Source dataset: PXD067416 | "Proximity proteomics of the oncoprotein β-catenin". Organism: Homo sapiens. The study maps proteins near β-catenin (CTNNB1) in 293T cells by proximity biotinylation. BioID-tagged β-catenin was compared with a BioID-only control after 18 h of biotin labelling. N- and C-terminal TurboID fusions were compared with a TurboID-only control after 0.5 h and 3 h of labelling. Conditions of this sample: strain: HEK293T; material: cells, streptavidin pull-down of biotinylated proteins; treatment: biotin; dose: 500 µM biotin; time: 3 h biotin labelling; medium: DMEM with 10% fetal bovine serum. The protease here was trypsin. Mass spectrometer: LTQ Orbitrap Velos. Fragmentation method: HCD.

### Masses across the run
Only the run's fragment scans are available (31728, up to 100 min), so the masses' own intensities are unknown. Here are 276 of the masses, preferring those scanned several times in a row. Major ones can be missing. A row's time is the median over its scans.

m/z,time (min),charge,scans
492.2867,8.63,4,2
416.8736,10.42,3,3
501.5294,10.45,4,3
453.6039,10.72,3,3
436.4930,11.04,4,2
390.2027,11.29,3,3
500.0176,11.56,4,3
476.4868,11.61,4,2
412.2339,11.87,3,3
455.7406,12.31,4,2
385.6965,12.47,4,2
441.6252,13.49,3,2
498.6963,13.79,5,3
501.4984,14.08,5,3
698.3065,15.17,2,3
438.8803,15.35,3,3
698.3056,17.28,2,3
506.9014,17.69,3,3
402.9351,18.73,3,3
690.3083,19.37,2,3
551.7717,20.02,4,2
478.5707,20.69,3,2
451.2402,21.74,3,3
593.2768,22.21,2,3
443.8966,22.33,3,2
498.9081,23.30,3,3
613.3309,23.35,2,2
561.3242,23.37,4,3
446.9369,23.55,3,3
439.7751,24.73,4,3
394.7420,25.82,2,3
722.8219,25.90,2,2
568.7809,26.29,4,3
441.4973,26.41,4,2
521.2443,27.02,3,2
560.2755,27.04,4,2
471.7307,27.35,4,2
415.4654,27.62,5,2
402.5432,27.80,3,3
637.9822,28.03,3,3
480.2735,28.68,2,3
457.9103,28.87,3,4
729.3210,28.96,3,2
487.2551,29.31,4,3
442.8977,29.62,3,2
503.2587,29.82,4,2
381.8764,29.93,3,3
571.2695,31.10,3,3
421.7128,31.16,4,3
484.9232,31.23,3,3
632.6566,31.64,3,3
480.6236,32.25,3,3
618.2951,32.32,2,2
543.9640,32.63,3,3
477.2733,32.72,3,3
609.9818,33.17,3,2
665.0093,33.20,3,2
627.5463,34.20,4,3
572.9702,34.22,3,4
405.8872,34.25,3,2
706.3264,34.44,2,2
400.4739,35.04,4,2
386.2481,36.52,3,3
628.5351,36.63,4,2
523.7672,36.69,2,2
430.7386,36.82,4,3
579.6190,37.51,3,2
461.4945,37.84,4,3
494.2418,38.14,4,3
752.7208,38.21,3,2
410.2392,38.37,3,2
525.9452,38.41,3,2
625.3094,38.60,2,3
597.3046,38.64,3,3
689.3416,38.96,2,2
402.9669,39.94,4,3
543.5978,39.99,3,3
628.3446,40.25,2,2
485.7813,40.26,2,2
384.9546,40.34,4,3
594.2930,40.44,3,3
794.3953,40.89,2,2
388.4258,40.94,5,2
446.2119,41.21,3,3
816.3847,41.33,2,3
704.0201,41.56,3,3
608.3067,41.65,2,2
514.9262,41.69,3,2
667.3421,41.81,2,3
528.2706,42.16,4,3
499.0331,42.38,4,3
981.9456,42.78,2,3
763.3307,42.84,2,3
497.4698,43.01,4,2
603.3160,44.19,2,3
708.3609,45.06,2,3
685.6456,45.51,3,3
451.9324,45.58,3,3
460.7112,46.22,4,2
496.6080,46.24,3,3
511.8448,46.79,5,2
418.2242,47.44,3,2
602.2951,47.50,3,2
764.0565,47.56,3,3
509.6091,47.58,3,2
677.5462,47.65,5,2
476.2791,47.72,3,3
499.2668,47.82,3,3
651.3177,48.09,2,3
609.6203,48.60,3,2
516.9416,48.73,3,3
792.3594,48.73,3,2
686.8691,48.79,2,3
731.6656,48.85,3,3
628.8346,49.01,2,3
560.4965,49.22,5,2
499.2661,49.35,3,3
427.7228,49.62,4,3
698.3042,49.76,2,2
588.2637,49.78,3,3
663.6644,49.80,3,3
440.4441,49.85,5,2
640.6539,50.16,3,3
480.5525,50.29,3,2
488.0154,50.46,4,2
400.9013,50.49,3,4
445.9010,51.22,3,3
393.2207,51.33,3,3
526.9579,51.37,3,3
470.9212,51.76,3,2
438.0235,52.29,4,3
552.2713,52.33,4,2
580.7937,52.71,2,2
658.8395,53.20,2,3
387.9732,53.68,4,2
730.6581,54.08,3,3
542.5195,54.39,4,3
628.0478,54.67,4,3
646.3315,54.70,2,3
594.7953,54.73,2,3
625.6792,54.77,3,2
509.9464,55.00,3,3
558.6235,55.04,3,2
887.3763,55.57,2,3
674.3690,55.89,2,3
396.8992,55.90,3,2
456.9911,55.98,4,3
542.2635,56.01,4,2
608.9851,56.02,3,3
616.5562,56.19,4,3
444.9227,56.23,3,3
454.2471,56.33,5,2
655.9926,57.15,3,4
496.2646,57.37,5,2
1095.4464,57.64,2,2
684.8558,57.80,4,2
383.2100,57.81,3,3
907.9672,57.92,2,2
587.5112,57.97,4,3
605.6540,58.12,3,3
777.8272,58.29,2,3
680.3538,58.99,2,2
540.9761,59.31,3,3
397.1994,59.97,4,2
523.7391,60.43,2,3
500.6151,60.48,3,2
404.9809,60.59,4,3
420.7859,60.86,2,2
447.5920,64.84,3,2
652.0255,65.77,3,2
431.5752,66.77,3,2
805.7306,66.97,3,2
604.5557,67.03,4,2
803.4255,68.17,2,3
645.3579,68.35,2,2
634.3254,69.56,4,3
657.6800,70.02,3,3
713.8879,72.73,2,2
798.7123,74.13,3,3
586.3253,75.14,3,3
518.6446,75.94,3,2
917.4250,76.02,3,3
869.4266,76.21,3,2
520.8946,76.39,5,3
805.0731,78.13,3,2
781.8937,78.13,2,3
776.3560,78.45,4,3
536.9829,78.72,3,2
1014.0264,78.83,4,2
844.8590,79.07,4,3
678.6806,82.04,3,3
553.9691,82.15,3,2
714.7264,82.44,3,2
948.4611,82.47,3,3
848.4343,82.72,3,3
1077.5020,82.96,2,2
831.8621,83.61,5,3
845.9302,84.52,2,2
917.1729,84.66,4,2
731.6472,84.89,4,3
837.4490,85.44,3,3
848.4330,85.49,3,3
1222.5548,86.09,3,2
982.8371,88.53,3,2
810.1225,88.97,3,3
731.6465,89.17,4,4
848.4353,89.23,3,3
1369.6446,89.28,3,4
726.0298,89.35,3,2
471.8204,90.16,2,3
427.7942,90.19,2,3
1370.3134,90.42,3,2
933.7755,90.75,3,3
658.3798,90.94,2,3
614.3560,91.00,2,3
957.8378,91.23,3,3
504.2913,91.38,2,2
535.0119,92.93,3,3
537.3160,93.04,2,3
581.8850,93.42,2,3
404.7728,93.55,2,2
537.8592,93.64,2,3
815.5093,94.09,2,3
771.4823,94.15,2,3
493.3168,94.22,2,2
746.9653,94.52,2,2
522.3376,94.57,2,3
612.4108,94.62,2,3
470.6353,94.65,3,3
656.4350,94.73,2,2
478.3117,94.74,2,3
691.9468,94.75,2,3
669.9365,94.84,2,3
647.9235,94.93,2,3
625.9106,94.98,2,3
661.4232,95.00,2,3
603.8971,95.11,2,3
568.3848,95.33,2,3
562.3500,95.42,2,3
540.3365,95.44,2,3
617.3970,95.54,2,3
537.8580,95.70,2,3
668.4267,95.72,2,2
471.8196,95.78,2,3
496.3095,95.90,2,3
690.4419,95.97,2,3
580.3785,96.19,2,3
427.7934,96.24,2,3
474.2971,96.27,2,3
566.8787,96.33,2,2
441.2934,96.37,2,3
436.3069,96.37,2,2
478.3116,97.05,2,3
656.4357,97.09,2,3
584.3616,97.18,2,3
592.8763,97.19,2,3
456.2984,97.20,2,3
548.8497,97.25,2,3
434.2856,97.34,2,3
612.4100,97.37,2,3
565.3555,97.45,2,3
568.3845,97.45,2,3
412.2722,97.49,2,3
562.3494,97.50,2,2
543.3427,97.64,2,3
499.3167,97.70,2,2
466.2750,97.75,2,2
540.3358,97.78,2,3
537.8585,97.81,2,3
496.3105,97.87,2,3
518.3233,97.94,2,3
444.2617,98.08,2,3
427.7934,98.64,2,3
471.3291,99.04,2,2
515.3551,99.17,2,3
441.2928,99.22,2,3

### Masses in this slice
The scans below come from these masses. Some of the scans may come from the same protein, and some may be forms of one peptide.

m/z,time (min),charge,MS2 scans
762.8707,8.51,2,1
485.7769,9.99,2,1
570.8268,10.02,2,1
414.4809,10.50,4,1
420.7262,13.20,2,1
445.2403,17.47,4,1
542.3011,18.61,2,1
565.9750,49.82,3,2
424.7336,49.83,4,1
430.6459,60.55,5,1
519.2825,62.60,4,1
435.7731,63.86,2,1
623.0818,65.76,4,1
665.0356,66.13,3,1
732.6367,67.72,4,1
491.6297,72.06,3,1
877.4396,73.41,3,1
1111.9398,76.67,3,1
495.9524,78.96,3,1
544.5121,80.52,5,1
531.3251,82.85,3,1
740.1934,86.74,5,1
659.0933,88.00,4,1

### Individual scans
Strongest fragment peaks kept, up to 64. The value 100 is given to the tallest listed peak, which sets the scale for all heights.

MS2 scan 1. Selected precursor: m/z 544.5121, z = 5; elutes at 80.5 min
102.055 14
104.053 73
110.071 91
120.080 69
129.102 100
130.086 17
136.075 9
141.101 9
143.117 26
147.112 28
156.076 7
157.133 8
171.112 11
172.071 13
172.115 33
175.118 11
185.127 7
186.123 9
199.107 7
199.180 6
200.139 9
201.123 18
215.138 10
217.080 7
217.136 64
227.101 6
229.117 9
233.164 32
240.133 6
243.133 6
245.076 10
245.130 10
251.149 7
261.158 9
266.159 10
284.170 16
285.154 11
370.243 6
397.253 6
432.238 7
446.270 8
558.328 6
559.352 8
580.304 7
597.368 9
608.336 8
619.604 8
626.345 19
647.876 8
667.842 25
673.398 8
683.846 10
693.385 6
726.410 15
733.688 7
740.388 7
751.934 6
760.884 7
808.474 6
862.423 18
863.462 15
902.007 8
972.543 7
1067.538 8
Rank 1: MLGNIKFIGELGKLDLIHESILHK (confidence 90%)
Protein: Eukaryotic translation initiation factor 4 gamma 2 (EIF4G2, P78344)
Peak annotations: y1 147.112, y2 284.170, y3 397.253, y5 597.368, y6 726.410, y7 863.462, y7++ 432.238, y13++ 751.934, y14++ 808.474, b2 245.130, y1-H2O 129.102, y1-NH3 130.086, y2-H2O 266.159, a2 217.136, LG-CO internal 143.117, LG internal 171.112, GN internal 172.071, GK internal 186.123, SI internal 201.123, EL-CO internal 215.138, ES internal 217.080, LD internal 229.117, FI-CO internal 233.164, EL internal 243.133, IH internal 251.149, FI internal 261.158, LGN internal 285.154, KFIG internal 446.270, E immonium 102.055, M immonium 104.053, H immonium 110.071, F immonium 120.080

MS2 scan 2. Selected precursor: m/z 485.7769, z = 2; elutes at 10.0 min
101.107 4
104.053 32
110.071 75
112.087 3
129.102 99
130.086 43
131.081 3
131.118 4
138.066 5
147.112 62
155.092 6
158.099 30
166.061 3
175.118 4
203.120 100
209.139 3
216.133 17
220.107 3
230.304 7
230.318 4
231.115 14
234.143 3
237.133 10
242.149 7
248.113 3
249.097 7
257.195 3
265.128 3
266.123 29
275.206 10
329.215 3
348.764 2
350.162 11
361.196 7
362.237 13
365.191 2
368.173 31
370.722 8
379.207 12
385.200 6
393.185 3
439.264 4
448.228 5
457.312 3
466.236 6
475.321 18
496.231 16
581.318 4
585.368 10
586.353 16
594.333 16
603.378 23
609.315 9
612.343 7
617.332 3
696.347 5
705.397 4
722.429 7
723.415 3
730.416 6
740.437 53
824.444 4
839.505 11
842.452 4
Rank 1: MVHQLSKK (confidence 99%)
Protein: Catenin beta-1 (CTNNB1, P35222)
Peak annotations: y1 147.112, y2 275.206, y3 362.237, y4 475.321, y5 603.378, y6 740.437, y6++ 370.722, y7 839.505, b2 231.115, b3 368.173, b4 496.231, b5 609.315, b6 696.347, b7 824.444, y1-H2O 129.102, y1-NH3 130.086, y2-H2O 257.195, y4-H2O 457.312, y5-H2O 585.368, y5-NH3 586.353, y6-H2O 722.429, y6-NH3 723.415, b3-H2O 350.162, a2 203.120, a5 581.318, VH-CO internal 209.139, SK internal 216.133, VH internal 237.133, QL internal 242.149, HQ internal 266.123, LSK internal 329.215, VHQ internal 365.191, HQL internal 379.207, HQLS internal 466.236, K immonium 101.107, M immonium 104.053, H immonium 110.071

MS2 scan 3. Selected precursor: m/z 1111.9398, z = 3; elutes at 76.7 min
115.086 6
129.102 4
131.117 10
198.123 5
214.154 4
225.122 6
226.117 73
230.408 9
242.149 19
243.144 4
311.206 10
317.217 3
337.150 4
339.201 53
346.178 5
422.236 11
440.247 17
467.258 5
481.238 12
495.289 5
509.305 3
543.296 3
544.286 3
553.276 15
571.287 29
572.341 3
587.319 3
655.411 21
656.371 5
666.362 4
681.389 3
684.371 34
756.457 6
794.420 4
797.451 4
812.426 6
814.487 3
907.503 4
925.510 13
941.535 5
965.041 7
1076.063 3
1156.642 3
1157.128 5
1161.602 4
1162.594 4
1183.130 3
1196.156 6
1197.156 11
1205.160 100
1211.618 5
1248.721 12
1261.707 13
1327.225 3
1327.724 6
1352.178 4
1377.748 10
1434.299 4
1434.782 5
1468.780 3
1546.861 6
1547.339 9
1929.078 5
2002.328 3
Rank 1: LQPQITMIPPSAQPPRTQTPPLGQTPQLGLK (confidence 90%)
Protein: Eukaryotic translation initiation factor 4 gamma 2 (EIF4G2, P78344)
Peak annotations: y3 317.217, y6 655.411, y7 756.457, y9 941.535, y12 1248.721, y18 1929.078, y18++ 965.041, y22++ 1156.642, y23++ 1205.160, y24++ 1261.707, y25++ 1327.225, y26++ 1377.748, y27++ 1434.299, y29++ 1546.861, b2 242.149, b3 339.201, b4 467.258, b6 681.389, b7 812.426, b8 925.510, b22++ 1197.156, y1-H2O 129.102, y23-H2O++ 1196.156, b2-NH3 225.122, b7-H2O 794.420, b8-H2O 907.503, a2 214.154, a3 311.206, QP-CO internal 198.123, QP internal 226.117, ITM internal 346.178, PQIT internal 440.247, PPSAQ internal 481.238, PQLGL internal 509.305, PQITM internal 571.287, PQITMI internal 684.371, y22++ isotope 1157.128, y25++ isotope 1327.724, y27++ isotope 1434.782, y29++ isotope 1547.339

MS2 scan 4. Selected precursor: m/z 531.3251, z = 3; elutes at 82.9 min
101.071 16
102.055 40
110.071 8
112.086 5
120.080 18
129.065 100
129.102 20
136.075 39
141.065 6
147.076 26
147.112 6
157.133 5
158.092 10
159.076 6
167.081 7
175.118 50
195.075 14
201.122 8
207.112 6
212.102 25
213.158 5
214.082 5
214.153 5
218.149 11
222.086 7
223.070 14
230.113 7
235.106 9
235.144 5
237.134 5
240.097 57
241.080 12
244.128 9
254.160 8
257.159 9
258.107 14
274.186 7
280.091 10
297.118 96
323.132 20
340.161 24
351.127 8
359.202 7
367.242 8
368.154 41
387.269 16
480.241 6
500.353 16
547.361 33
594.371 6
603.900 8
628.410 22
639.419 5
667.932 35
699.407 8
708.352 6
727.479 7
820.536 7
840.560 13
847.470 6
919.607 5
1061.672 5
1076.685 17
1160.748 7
Rank 1: EQGAIPRLVQLLVR (confidence 99%)
Protein: Catenin beta-1 (CTNNB1, P35222)
Peak annotations: y1 175.118, y2 274.186, y3 387.269, y4 500.353, y5 628.410, y6 727.479, y7 840.560, y9++ 547.361, y10++ 603.900, y11++ 639.419, y12++ 667.932, b2 258.107, y1-NH3 158.092, y2-NH3 257.159, y9-NH3 1076.685, b2-H2O 240.097, b2-NH3 241.080, b3-H2O 297.118, b4-H2O 368.154, b8-H2O 847.470, a1 102.055, a2 230.113, GA internal 129.065, LV internal 213.158, PR internal 254.160, IPR internal 367.242, PRLVQ internal 594.371, Q immonium 101.071, R-NH3 immonium 112.086

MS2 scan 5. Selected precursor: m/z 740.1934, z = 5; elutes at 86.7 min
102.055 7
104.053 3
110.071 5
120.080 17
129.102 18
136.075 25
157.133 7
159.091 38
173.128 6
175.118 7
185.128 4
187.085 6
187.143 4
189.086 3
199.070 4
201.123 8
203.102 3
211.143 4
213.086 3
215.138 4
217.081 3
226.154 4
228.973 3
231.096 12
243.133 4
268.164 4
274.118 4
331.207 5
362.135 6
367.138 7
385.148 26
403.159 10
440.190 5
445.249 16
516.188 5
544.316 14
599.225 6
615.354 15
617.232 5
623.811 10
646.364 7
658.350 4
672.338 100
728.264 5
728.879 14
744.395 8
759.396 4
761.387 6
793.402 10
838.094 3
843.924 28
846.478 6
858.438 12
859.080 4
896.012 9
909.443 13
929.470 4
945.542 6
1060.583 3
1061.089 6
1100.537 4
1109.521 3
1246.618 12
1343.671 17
Rank 1: KPPPSKEELLKLTETVVTEYLNSGNANEAVNGVR (confidence 90%)
Protein: Eukaryotic translation initiation factor 4 gamma 2 (EIF4G2, P78344)
Peak annotations: y1 175.118, y3 331.207, y4 445.249, y5 544.316, y6 615.354, y7 744.395, y8 858.438, y9 929.470, y11 1100.537, b2 226.154, b15++ 846.478, b16++ 896.012, b17++ 945.542, b19++ 1060.583, E immonium 102.055, Y immonium 136.075, b19++ isotope 1061.089

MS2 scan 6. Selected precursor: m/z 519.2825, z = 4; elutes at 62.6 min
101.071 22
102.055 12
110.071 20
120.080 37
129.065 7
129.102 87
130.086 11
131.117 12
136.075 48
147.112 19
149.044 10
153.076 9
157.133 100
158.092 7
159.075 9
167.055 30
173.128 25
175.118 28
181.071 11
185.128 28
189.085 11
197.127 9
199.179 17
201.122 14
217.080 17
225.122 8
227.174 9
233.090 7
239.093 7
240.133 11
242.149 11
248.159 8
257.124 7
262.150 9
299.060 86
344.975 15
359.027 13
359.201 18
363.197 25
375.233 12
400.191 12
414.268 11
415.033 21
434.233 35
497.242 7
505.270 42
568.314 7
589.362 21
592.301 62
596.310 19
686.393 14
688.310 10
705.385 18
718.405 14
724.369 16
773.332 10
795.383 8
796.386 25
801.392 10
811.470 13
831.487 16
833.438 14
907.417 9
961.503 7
Rank 1: ALSEEKDVLKQQLSAATSR (confidence 99%)
Protein: Centrosomal protein of 55 kDa (CEP55, Q53EZ4)
Peak annotations: y1 175.118, y2 262.150, y3 363.197, y4 434.233, y5 505.270, y6 592.301, y7 705.385, y8 833.438, y9 961.503, b2 185.128, y1-NH3 158.092, a2 157.133, Q immonium 101.071, E immonium 102.055

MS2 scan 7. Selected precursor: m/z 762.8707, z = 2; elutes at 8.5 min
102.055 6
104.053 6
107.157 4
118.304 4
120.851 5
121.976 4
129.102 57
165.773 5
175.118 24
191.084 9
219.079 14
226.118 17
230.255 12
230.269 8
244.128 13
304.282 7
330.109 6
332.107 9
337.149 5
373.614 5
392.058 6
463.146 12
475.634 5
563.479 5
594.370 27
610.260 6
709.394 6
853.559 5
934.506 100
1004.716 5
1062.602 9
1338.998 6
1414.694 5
Rank 1: MSEDKPQDYKKR (confidence 90%)
Protein: Catenin beta-1 (CTNNB1, P35222)
Peak annotations: y1 175.118, y4 594.370, y5 709.394, y7 934.506, y8 1062.602, b2 219.079, b4 463.146, b3-H2O 330.109, a2 191.084, PQ internal 226.118, DK internal 244.128, SED internal 332.107, E immonium 102.055, M immonium 104.053

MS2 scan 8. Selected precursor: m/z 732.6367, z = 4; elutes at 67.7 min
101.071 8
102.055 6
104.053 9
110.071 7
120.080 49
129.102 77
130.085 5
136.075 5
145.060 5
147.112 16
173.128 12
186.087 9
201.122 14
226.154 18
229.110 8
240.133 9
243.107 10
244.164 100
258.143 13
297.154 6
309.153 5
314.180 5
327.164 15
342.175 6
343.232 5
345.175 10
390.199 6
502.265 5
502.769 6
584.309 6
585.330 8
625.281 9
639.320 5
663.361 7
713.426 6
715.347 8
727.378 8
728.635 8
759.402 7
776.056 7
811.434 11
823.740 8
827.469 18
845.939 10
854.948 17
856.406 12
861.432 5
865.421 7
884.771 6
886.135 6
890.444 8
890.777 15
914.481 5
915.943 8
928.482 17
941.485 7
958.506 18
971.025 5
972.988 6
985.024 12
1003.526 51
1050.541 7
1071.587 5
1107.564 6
Rank 1: KGQLNADEISLRPAQSFLMNKNQVPK as its M+1 isotope (confidence 90%)
Protein: Eukaryotic translation initiation factor 4 gamma 2 (EIF4G2, P78344)
Peak annotations: y1 147.112, y2 244.164, y3 343.232, y5 585.330, y6 713.426, y7 827.469, y8 958.506, y9 1071.587, y13+++ 502.265, y24+++ 914.481, b3 314.180, b8 856.406, b12++ 663.361, b15++ 811.434, b16++ 854.948, b17++ 928.482, b18++ 985.024, b19++ 1050.541, b20++ 1107.564, y1-H2O 129.102, y1-NH3 130.085, y2-H2O 226.154, y8-NH3 941.485, y17-NH3++ 971.025, b3-NH3 297.154, b16-H2O++ 845.939, IS-CO internal 173.128, GQ internal 186.087, IS internal 201.122, NQ internal 243.107, NQV internal 342.175, Q immonium 101.071, E immonium 102.055, M immonium 104.053, F immonium 120.080

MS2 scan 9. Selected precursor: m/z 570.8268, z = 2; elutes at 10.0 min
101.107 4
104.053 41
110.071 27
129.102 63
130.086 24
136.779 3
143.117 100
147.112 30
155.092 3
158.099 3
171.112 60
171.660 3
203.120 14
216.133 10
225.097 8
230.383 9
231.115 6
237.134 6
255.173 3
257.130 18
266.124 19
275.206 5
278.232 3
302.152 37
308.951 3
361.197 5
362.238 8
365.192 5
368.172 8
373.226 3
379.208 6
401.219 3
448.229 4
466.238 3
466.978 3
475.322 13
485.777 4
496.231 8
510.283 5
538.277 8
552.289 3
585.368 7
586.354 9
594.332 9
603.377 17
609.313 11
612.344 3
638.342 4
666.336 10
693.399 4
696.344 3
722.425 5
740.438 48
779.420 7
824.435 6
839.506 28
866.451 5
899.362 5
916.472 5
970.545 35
Compared with scan 2, this peptide measures about 170.10 Da heavier. The peaks in common include scan 2's y1, y2, y3, y4, y5, y6 and y7. Shifted by that mass: scan 2's b2 to 401.219 (b4 here), b3 to 538.277 (b5 here), b4 to 666.336 (b6 here), b5 to 779.420 (b7 here), b6 to 866.451 (b8 here).
Rank 1: AVMVHQLSKK (confidence 99%)
Protein: Catenin beta-1 (CTNNB1, P35222)
Peak annotations: y1 147.112, y2 275.206, y3 362.238, y4 475.322, y5 603.377, y6 740.438, y7 839.506, y8 970.545, y8++ 485.777, b2 171.112, b3 302.152, b4 401.219, b5 538.277, b6 666.336, b7 779.420, b8 866.451, y1-H2O 129.102, y1-NH3 130.086, y5-H2O 585.368, y5-NH3 586.354, y6-H2O 722.425, a2 143.117, a4 373.226, a5 510.283, a6 638.342, VM-CO internal 203.120, SK internal 216.133, VM internal 231.115, VH internal 237.134, HQ internal 266.124, VHQ internal 365.192, MVH internal 368.172, HQL internal 379.208, HQLS internal 466.238, MVHQ internal 496.231, K immonium 101.107, M immonium 104.053, H immonium 110.071

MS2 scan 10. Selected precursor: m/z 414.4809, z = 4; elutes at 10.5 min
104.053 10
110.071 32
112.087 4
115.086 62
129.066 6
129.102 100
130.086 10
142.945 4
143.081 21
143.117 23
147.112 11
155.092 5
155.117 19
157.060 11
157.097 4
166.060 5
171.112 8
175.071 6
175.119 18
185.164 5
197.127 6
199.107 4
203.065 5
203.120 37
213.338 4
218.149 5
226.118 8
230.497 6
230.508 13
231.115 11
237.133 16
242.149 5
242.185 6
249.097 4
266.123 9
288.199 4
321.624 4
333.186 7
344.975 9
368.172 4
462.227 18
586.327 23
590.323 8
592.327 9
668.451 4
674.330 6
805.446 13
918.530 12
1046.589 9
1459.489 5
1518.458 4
Rank 1: AAVMVHQLSKKEASR (confidence 99%)
Protein: Catenin beta-1 (CTNNB1, P35222)
Peak annotations: y1 175.119, y3 333.186, y4 462.227, y5 590.323, y7 805.446, y8 918.530, y9 1046.589, y10++ 592.327, b2 143.081, b3 242.149, a2 115.086, MVH internal 368.172, M immonium 104.053, H immonium 110.071, R-NH3 immonium 112.087

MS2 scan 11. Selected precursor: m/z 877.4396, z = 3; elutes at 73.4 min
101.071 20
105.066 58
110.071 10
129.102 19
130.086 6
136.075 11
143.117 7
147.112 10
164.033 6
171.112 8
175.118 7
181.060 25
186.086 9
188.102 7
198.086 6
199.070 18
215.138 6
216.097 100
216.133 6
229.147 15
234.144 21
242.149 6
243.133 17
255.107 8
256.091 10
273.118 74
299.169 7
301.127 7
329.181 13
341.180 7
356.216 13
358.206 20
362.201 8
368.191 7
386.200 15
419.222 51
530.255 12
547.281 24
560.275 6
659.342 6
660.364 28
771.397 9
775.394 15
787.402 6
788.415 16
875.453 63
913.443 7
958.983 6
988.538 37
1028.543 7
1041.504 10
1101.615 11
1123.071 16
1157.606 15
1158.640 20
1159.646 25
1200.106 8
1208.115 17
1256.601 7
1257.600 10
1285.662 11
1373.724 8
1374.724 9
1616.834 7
Rank 1: SQGLSQLYHNQSQ(deam)GLLSQLQGQSK (confidence 40%); or SQGLSQLYHN(deam)QSQGLLSQLQGQSK (confidence 30%); or SQGLSQLYHNQ(deam)SQGLLSQLQGQSK (confidence 25%)
Same sequence; the site is what is uncertain.
Protein: Eukaryotic translation initiation factor 4 gamma 2 (EIF4G2, P78344)
Peak annotations, assuming the first: y1 147.112, y2 234.144, y3 362.201, y4 419.222, y5 547.281, y6 660.364, y7 788.415, y8 875.453, y9 988.538, y10 1101.615, y11 1158.640, y13 1374.724, y15 1616.834, y17++ 958.983, y20++ 1123.071, y22++ 1208.115, b2 216.097, b3 273.118, b4 386.200, b11 1256.601, y1-H2O 129.102, y1-NH3 130.086, y2-H2O 216.133, y5-NH3 530.255, y7-NH3 771.397, b2-H2O 198.086, b2-NH3 199.070, b3-H2O 255.107, b3-NH3 256.091, b4-H2O 368.191, b17-NH3++ 913.443, a2 188.102, a4 358.206, GL-CO internal 143.117, GL internal 171.112, QG internal 186.086, QL internal 242.149, QGL internal 299.169, YH internal 301.127, LSQ internal 329.181, Q immonium 101.071, H immonium 110.071, Y immonium 136.075, y11 isotope 1159.646, b11 isotope 1257.600

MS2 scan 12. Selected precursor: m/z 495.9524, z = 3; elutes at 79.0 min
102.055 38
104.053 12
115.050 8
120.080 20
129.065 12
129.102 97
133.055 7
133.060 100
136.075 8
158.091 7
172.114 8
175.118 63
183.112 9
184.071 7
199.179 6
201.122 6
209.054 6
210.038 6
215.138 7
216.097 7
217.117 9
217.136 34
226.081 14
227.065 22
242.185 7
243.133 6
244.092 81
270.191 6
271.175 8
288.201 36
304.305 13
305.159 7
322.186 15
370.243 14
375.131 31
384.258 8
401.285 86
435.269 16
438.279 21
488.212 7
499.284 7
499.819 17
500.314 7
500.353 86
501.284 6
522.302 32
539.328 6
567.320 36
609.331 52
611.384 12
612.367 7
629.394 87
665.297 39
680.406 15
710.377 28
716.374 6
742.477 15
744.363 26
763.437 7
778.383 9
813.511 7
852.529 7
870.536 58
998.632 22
Rank 1: DQMIKGAIEVLIR (confidence 99%)
Protein: RNA-binding protein 25 (RBM25, P49756)
Peak annotations: y1 175.118, y2 288.201, y3 401.285, y4 500.353, y5 629.394, y6 742.477, y7 813.511, y8 870.536, y9 998.632, y9++ 499.819, b2 244.092, b3 375.131, b4 488.212, b7 744.363, y1-NH3 158.091, y2-H2O 270.191, y2-NH3 271.175, y3-NH3 384.258, y5-H2O 611.384, y5-NH3 612.367, y8-H2O 852.529, b2-H2O 226.081, b2-NH3 227.065, a2 216.097, a7 716.374, GA internal 129.065, IE-CO internal 215.138, IK internal 242.185, IE internal 243.133, IKGA internal 370.243, QMIK internal 501.284, E immonium 102.055, M immonium 104.053, y9++ isotope 500.314

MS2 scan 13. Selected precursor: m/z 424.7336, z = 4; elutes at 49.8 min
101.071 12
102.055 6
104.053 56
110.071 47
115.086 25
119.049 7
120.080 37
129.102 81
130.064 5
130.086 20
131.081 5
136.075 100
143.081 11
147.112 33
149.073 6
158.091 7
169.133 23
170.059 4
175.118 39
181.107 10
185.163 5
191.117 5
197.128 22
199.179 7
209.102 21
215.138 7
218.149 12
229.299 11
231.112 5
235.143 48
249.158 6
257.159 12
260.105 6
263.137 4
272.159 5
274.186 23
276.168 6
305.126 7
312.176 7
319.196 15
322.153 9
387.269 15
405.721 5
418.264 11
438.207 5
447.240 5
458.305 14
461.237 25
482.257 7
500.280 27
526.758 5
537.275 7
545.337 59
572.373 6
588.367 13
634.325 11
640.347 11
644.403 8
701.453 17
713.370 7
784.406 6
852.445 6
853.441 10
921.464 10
Rank 1: HAIMRSPQMVSAIVR (confidence 99%)
Protein: Catenin beta-1 (CTNNB1, P35222)
Peak annotations: y1 175.118, y2 274.186, y3 387.269, y4 458.305, y5 545.337, y6 644.403, b2 209.102, b8 921.464, b8++ 461.237, b9++ 526.758, y1-NH3 158.091, y2-NH3 257.159, a2 181.107, SAI internal 272.159, Q immonium 101.071, M immonium 104.053, H immonium 110.071

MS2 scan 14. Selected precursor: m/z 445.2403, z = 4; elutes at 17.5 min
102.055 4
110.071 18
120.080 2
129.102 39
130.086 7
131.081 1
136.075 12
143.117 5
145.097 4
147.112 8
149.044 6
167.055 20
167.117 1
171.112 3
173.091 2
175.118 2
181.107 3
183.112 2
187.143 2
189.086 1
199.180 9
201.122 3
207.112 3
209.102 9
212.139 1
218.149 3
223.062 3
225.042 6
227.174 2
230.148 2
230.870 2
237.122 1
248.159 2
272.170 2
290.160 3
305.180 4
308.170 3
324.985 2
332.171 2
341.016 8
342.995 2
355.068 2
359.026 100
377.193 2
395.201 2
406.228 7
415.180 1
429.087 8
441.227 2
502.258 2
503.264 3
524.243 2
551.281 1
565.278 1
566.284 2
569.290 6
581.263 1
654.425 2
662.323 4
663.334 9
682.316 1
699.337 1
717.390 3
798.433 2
Rank 1: HAVSEGTKAVTKYTSAK (confidence 99%)
Protein: Histone H2B type 1-K (H2BC12, O60814) (or a close relative)
Peak annotations: y1 147.112, y2 218.149, y3 305.180, y4 406.228, y5 569.290, y7 798.433, b2 209.102, b3 308.170, b4 395.201, b5 524.243, b6 581.263, b7 682.316, b9++ 441.227, y1-H2O 129.102, y1-NH3 130.086, y2-NH3 201.122, y5-H2O 551.281, b3-H2O 290.160, b4-H2O 377.193, a2 181.107, E immonium 102.055, H immonium 110.071, Y immonium 136.075

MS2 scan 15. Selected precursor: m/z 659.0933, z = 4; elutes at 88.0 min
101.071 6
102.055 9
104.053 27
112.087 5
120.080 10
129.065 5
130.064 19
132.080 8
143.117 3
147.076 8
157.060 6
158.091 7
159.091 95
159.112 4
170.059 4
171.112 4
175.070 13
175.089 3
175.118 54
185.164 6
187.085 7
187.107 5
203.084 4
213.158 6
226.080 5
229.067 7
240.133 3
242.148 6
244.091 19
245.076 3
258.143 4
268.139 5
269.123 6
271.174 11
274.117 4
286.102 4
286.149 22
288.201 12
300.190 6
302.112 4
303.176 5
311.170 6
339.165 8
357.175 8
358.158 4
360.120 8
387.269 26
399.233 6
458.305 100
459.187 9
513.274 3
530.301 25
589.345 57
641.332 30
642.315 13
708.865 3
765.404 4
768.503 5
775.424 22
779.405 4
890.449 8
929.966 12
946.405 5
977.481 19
Rank 1: SSEDEELRKLASVLVSDWMAVIR (confidence 99%)
Protein: Serine/threonine-protein phosphatase 1 regulatory subunit 10 (PPP1R10, Q96QC0)
Peak annotations: y1 175.118, y2 288.201, y3 387.269, y4 458.305, y5 589.345, y6 775.424, y7 890.449, y8 977.481, b2 175.070, b8 946.405, b14++ 779.405, b17++ 929.966, y1-NH3 158.091, y2-NH3 271.174, b2-H2O 157.060, b3-H2O 286.102, a2 147.076, AV-CO internal 143.117, SV-CO internal 159.112, AV internal 171.112, MA-CO internal 175.089, VL-CO internal 185.164, SV internal 187.107, MA internal 203.084, VL internal 213.158, ASV-H2O internal 240.133, ED internal 245.076, ASV internal 258.143, DW-CO internal 274.117, SVL internal 300.190, DW internal 302.112, ELR internal 399.233, E immonium 102.055, M immonium 104.053, R-NH3 immonium 112.087, W immonium 159.091

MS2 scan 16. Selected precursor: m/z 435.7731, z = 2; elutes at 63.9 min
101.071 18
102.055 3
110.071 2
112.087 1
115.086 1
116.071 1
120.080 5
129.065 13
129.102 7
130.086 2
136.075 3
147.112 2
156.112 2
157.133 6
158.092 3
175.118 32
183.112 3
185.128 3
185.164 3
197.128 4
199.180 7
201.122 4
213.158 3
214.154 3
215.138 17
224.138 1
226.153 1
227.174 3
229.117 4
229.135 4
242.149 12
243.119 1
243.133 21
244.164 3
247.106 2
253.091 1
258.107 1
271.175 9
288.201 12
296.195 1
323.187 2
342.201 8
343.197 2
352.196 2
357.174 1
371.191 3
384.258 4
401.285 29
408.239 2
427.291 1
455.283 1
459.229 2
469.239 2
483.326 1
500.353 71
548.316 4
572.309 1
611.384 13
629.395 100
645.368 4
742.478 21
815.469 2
Against scan 12, this peptide measures about 615.30 Da lighter. Recurring here: that scan's y1, y2, y3, y4, y5 and y6.
Rank 1: GAIEVLIR (confidence 99%)
Protein: RNA-binding protein 25 (RBM25, P49756)
Peak annotations: y1 175.118, y2 288.201, y3 401.285, y4 500.353, y5 629.395, y6 742.478, b2 129.065, b3 242.149, b4 371.191, y1-NH3 158.092, y2-NH3 271.175, y3-NH3 384.258, y4-NH3 483.326, y5-H2O 611.384, b3-H2O 224.138, a2 101.071, a3 214.154, a4 343.197, AI-CO internal 157.133, AI internal 185.128, VL-CO internal 185.164, LI-CO internal 199.180, EV-CO internal 201.122, VL internal 213.158, IE-CO internal 215.138, LI internal 227.174, EV internal 229.117, IE internal 243.133, IEV internal 342.201, IEVL internal 455.283, E immonium 102.055, R-NH3 immonium 112.087

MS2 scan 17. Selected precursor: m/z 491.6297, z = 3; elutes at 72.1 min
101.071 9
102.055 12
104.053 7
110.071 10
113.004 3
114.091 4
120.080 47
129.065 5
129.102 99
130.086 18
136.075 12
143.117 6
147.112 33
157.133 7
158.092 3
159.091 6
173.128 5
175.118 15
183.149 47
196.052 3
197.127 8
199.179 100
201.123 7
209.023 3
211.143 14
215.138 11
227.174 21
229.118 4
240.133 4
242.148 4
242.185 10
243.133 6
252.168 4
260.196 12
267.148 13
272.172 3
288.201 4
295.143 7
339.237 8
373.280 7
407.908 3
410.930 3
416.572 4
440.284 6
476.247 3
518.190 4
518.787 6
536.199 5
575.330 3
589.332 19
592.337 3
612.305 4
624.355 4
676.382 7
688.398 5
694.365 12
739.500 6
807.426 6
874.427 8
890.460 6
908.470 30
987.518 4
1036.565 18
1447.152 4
Rank 1: LIPLKTMTSDILK (confidence 99%)
Protein: Mitotic spindle assembly checkpoint protein MAD2B (MAD2L2, Q9UI95)
Peak annotations: y1 147.112, y2 260.196, y3 373.280, y6 676.382, y7 807.426, y8 908.470, y9 1036.565, y9++ 518.787, b2 227.174, y1-H2O 129.102, y1-NH3 130.086, y2-H2O 242.185, y8-H2O 890.460, a2 199.179, PLK internal 339.237, PLKT internal 440.284, M immonium 104.053

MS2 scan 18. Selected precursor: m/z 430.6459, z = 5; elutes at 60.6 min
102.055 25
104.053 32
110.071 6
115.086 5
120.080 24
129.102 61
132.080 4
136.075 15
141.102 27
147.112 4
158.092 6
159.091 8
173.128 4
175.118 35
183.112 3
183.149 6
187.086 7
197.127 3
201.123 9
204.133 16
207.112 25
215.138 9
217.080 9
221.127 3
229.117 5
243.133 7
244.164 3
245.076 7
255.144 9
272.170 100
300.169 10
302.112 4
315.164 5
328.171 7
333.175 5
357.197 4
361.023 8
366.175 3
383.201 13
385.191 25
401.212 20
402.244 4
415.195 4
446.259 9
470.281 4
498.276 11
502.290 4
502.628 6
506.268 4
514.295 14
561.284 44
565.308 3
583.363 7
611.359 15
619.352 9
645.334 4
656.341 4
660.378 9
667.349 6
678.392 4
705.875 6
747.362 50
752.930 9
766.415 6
Rank 1: RGNGLIKVNGRPLEMIEPR (confidence 99%)
Protein: Small ribosomal subunit protein uS9 (RPS16, P62249)
Peak annotations: y1 175.118, y2 272.170, y3 401.212, y4 514.295, y5 645.334, y11++ 656.341, y12++ 705.875, b3 328.171, b4 385.191, b5 498.276, b6 611.359, b14++ 752.930, b14+++ 502.290, y1-NH3 158.092, y2-NH3 255.144, y3-H2O 383.201, a4 357.197, a5 470.281, a6 583.363, LE-CO internal 215.138, LE internal 243.133, E immonium 102.055, M immonium 104.053, b14+++ isotope 502.628

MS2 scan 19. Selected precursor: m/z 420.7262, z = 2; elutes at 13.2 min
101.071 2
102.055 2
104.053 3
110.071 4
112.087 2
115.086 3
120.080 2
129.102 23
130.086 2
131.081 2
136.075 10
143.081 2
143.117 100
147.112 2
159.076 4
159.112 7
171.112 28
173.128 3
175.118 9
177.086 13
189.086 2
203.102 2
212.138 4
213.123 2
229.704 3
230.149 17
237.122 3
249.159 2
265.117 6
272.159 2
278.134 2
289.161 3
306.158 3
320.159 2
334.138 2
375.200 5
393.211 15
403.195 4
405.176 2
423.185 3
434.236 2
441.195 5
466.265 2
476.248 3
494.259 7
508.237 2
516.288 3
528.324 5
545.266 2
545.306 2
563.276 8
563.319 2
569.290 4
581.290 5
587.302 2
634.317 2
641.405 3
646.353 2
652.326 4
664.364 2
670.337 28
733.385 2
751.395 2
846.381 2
Rank 1: AVTKYTSA (confidence 99%)
Protein: Histone H2B type 1-K (H2BC12, O60814) (or a close relative)
Peak annotations: y2 177.086, y3 278.134, y4 441.195, y5 569.290, y6 670.337, b2 171.112, b3 272.159, b5 563.319, b6 664.364, b7 751.395, y2-H2O 159.076, y4-H2O 423.185, y6-H2O 652.326, b5-H2O 545.306, b6-H2O 646.353, b7-H2O 733.385, a2 143.117, TS internal 189.086, TK-H2O internal 212.138, TK internal 230.149, YT-CO internal 237.122, YT internal 265.117, TKY-H2O internal 375.200, TKY internal 393.211, TKYT internal 494.259, Y immonium 136.075

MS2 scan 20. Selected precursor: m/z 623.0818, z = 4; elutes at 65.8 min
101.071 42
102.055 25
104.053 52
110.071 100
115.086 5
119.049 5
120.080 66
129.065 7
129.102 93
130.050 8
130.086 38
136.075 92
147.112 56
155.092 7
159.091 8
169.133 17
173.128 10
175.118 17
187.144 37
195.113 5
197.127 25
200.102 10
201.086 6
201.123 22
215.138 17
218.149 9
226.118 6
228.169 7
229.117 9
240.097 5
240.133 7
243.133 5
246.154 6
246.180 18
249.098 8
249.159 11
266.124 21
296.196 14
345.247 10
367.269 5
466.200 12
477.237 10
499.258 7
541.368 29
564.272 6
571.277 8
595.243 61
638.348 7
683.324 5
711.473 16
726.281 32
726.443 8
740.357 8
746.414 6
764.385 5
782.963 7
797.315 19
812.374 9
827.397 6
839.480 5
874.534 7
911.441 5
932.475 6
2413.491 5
Rank 1: HQEAEMAQNAVRLHYGLPVVVK (confidence 99%)
Protein: Catenin beta-1 (CTNNB1, P35222)
Peak annotations: y1 147.112, y2 246.180, y3 345.247, y3++ 173.128, y5 541.368, y7 711.473, y8 874.534, y14++ 782.963, b2 266.124, b4 466.200, b5 595.243, b6 726.281, b7 797.315, y1-H2O 129.102, y1-NH3 130.086, y2-H2O 228.169, b2-NH3 249.098, PV-CO internal 169.133, PV internal 197.127, AQ internal 200.102, EA internal 201.086, PVV internal 296.196, Q immonium 101.071, E immonium 102.055, M immonium 104.053, H immonium 110.071, Y immonium 136.075

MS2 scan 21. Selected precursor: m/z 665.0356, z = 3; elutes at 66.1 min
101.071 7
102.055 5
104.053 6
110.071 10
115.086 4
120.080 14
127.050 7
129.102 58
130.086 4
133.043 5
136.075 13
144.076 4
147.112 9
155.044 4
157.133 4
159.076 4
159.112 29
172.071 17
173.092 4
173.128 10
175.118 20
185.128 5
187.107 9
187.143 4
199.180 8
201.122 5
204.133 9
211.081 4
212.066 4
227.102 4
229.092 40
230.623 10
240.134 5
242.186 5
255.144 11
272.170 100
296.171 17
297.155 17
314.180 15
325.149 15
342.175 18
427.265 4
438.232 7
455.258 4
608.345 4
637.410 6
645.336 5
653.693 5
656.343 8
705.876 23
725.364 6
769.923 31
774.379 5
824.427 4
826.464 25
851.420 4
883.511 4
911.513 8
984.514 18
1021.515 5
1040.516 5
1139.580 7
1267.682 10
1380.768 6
Against scan 18, the neutral mass is about 156.11 Da lighter. The peaks in common include that scan's y1, y2, y5, y11++ and y12++. Moved by the same mass: that scan's b5 to 342.175 (b4 here), b6 to 455.258 (b5 here).
Rank 1: GNGLIKVNGRPLEMIEPR (confidence 99%)
Protein: Small ribosomal subunit protein uS9 (RPS16, P62249)
Peak annotations: y1 175.118, y2 272.170, y5 645.336, y6 774.379, y8 984.514, y11++ 656.343, y12++ 705.876, y13++ 769.923, y14++ 826.464, y16++ 911.513, b2 172.071, b3 229.092, b4 342.175, b5 455.258, y2-NH3 255.144, b2-NH3 155.044, b3-H2O 211.081, b3-NH3 212.066, b4-NH3 325.149, b5-NH3 438.232, a2 144.076, a4 314.180, a5 427.265, EP internal 227.102, IK internal 242.186, E immonium 102.055, M immonium 104.053

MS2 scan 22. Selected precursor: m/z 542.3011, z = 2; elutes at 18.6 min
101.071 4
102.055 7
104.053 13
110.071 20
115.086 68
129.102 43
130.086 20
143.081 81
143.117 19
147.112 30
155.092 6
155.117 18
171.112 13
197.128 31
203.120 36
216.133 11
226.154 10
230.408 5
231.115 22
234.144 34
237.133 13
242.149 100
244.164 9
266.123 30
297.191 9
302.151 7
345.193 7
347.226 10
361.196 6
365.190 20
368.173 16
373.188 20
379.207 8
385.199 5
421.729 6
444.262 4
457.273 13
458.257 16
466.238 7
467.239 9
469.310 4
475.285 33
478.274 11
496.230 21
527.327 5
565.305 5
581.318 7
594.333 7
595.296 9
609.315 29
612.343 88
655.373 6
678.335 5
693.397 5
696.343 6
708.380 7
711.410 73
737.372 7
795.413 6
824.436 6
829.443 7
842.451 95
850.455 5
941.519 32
Relative to scan 10, this peptide measures about 571.31 Da lighter. The peaks in common include that scan's b2 and b3. Moved by the same mass: scan 10's y7 to 234.144 (y2 here), y8 to 347.226 (y3 here), y9 to 475.285 (y4 here).
Rank 1: AAVMVHQLSK (confidence 99%)
Protein: Catenin beta-1 (CTNNB1, P35222)
Peak annotations: y1 147.112, y2 234.144, y3 347.226, y4 475.285, y5 612.343, y6 711.410, y7 842.451, y7++ 421.729, y8 941.519, b2 143.081, b3 242.149, b4 373.188, b6 609.315, b7 737.372, b8 850.455, y1-H2O 129.102, y1-NH3 130.086, y2-H2O 216.133, y4-H2O 457.273, y4-NH3 458.257, y5-H2O 594.333, y6-H2O 693.397, y7-H2O 824.436, a2 115.086, a4 345.193, a6 581.318, AV-CO internal 143.117, AV internal 171.112, VM-CO internal 203.120, VM internal 231.115, VH internal 237.133, HQ internal 266.123, AVM internal 302.151, VHQ internal 365.190, MVH internal 368.173, HQL internal 379.207, HQLS internal 466.238, VMVH internal 467.239, VHQL internal 478.274, MVHQ internal 496.230, Q immonium 101.071, M immonium 104.053, H immonium 110.071

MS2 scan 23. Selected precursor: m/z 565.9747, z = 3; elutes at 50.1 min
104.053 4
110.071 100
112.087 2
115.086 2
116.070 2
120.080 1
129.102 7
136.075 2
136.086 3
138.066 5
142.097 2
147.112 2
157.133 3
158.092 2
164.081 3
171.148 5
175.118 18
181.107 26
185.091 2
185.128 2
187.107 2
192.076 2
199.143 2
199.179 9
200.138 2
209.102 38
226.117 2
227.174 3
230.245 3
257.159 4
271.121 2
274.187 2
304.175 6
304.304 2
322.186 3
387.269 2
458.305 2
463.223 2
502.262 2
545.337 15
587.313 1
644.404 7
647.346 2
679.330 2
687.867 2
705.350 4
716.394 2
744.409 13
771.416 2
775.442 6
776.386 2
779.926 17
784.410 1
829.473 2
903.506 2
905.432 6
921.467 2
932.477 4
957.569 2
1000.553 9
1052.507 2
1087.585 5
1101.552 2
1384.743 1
Same neutral mass as scan 13, at another charge and at about the same time. Recurring here: scan 13's b2, b8, y1, y2, y3, y4, y5 and y6.
Rank 1: HAIMRSPQMVSAIVR (confidence 99%)
Protein: Catenin beta-1 (CTNNB1, P35222)
Peak annotations: y1 175.118, y2 274.187, y3 387.269, y4 458.305, y5 545.337, y6 644.404, y7 775.442, y8 903.506, y9 1000.553, y10 1087.585, y12++ 687.867, y13++ 744.409, y14++ 779.926, b2 209.102, b3 322.186, b8 921.467, b9 1052.507, y1-NH3 158.092, y2-NH3 257.159, y14-NH3++ 771.416, b3-H2O 304.175, b6-NH3 679.330, b7-NH3 776.386, a2 181.107, AI-CO internal 157.133, SP internal 185.091, AI internal 185.128, VS internal 187.107, PQ internal 226.117, M immonium 104.053, H immonium 110.071, R-NH3 immonium 112.087

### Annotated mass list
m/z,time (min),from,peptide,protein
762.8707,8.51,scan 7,MSEDKPQDYKKR,CTNNB1
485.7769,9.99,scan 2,MVHQLSKK,CTNNB1
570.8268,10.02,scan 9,AVMVHQLSKK,CTNNB1
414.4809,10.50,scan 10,AAVMVHQLSKKEASR,CTNNB1
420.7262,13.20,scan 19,AVTKYTSA,H2BC12 (or a close relative)
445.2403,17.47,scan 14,HAVSEGTKAVTKYTSAK,H2BC12 (or a close relative)
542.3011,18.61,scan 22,AAVMVHQLSK,CTNNB1
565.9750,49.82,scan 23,HAIMRSPQMVSAIVR,CTNNB1
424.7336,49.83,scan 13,HAIMRSPQMVSAIVR,CTNNB1
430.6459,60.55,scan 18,RGNGLIKVNGRPLEMIEPR,RPS16
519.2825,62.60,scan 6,ALSEEKDVLKQQLSAATSR,CEP55
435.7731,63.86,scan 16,GAIEVLIR,RBM25
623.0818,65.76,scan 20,HQEAEMAQNAVRLHYGLPVVVK,CTNNB1
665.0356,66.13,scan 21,GNGLIKVNGRPLEMIEPR,RPS16
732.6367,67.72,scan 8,KGQLNADEISLRPAQSFLMNKNQVPK as its M+1 isotope,EIF4G2
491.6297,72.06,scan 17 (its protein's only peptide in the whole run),LIPLKTMTSDILK,MAD2L2 (rests on one peptide)
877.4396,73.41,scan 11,SQGLSQLYHNQSQ(deam)GLLSQLQGQSK (site uncertain),EIF4G2
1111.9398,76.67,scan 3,LQPQITMIPPSAQPPRTQTPPLGQTPQLGLK,EIF4G2
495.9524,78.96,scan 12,DQMIKGAIEVLIR,RBM25
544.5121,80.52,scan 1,MLGNIKFIGELGKLDLIHESILHK,EIF4G2
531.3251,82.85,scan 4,EQGAIPRLVQLLVR,CTNNB1
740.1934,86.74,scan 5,KPPPSKEELLKLTETVVTEYLNSGNANEAVNGVR,EIF4G2
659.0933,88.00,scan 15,SSEDEELRKLASVLVSDWMAVIR,PPP1R10

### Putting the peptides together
- Scans 1, 3, 5, 8 and 11: 5 peptides of Eukaryotic translation initiation factor 4 gamma 2 (EIF4G2, P78344). These scans cover residues 207-230, 432-455, 464-520 and 536-569 of its 907 residues.
- Scans 2, 4, 7, 9, 10, 13, 20, 22 and 23: 8 peptides of Catenin beta-1 (CTNNB1, P35222). These scans cover residues 171-200, 475-496, 529-542 and 662-673 of its 781 residues.
- Scans 12 and 16: 2 peptides of RNA-binding protein 25 (RBM25, P49756). These scans cover residues 204-216 of its 843 residues.
- Scans 14 and 19: 2 peptides of Histone H2B type 1-K (H2BC12, O60814). These scans cover residues 110-126 of its 126 residues. Each could also come from a close relative.
- Scans 18 and 21: 2 peptides of Small ribosomal subunit protein uS9 (RPS16, P62249). These scans cover residues 27-45 of its 146 residues.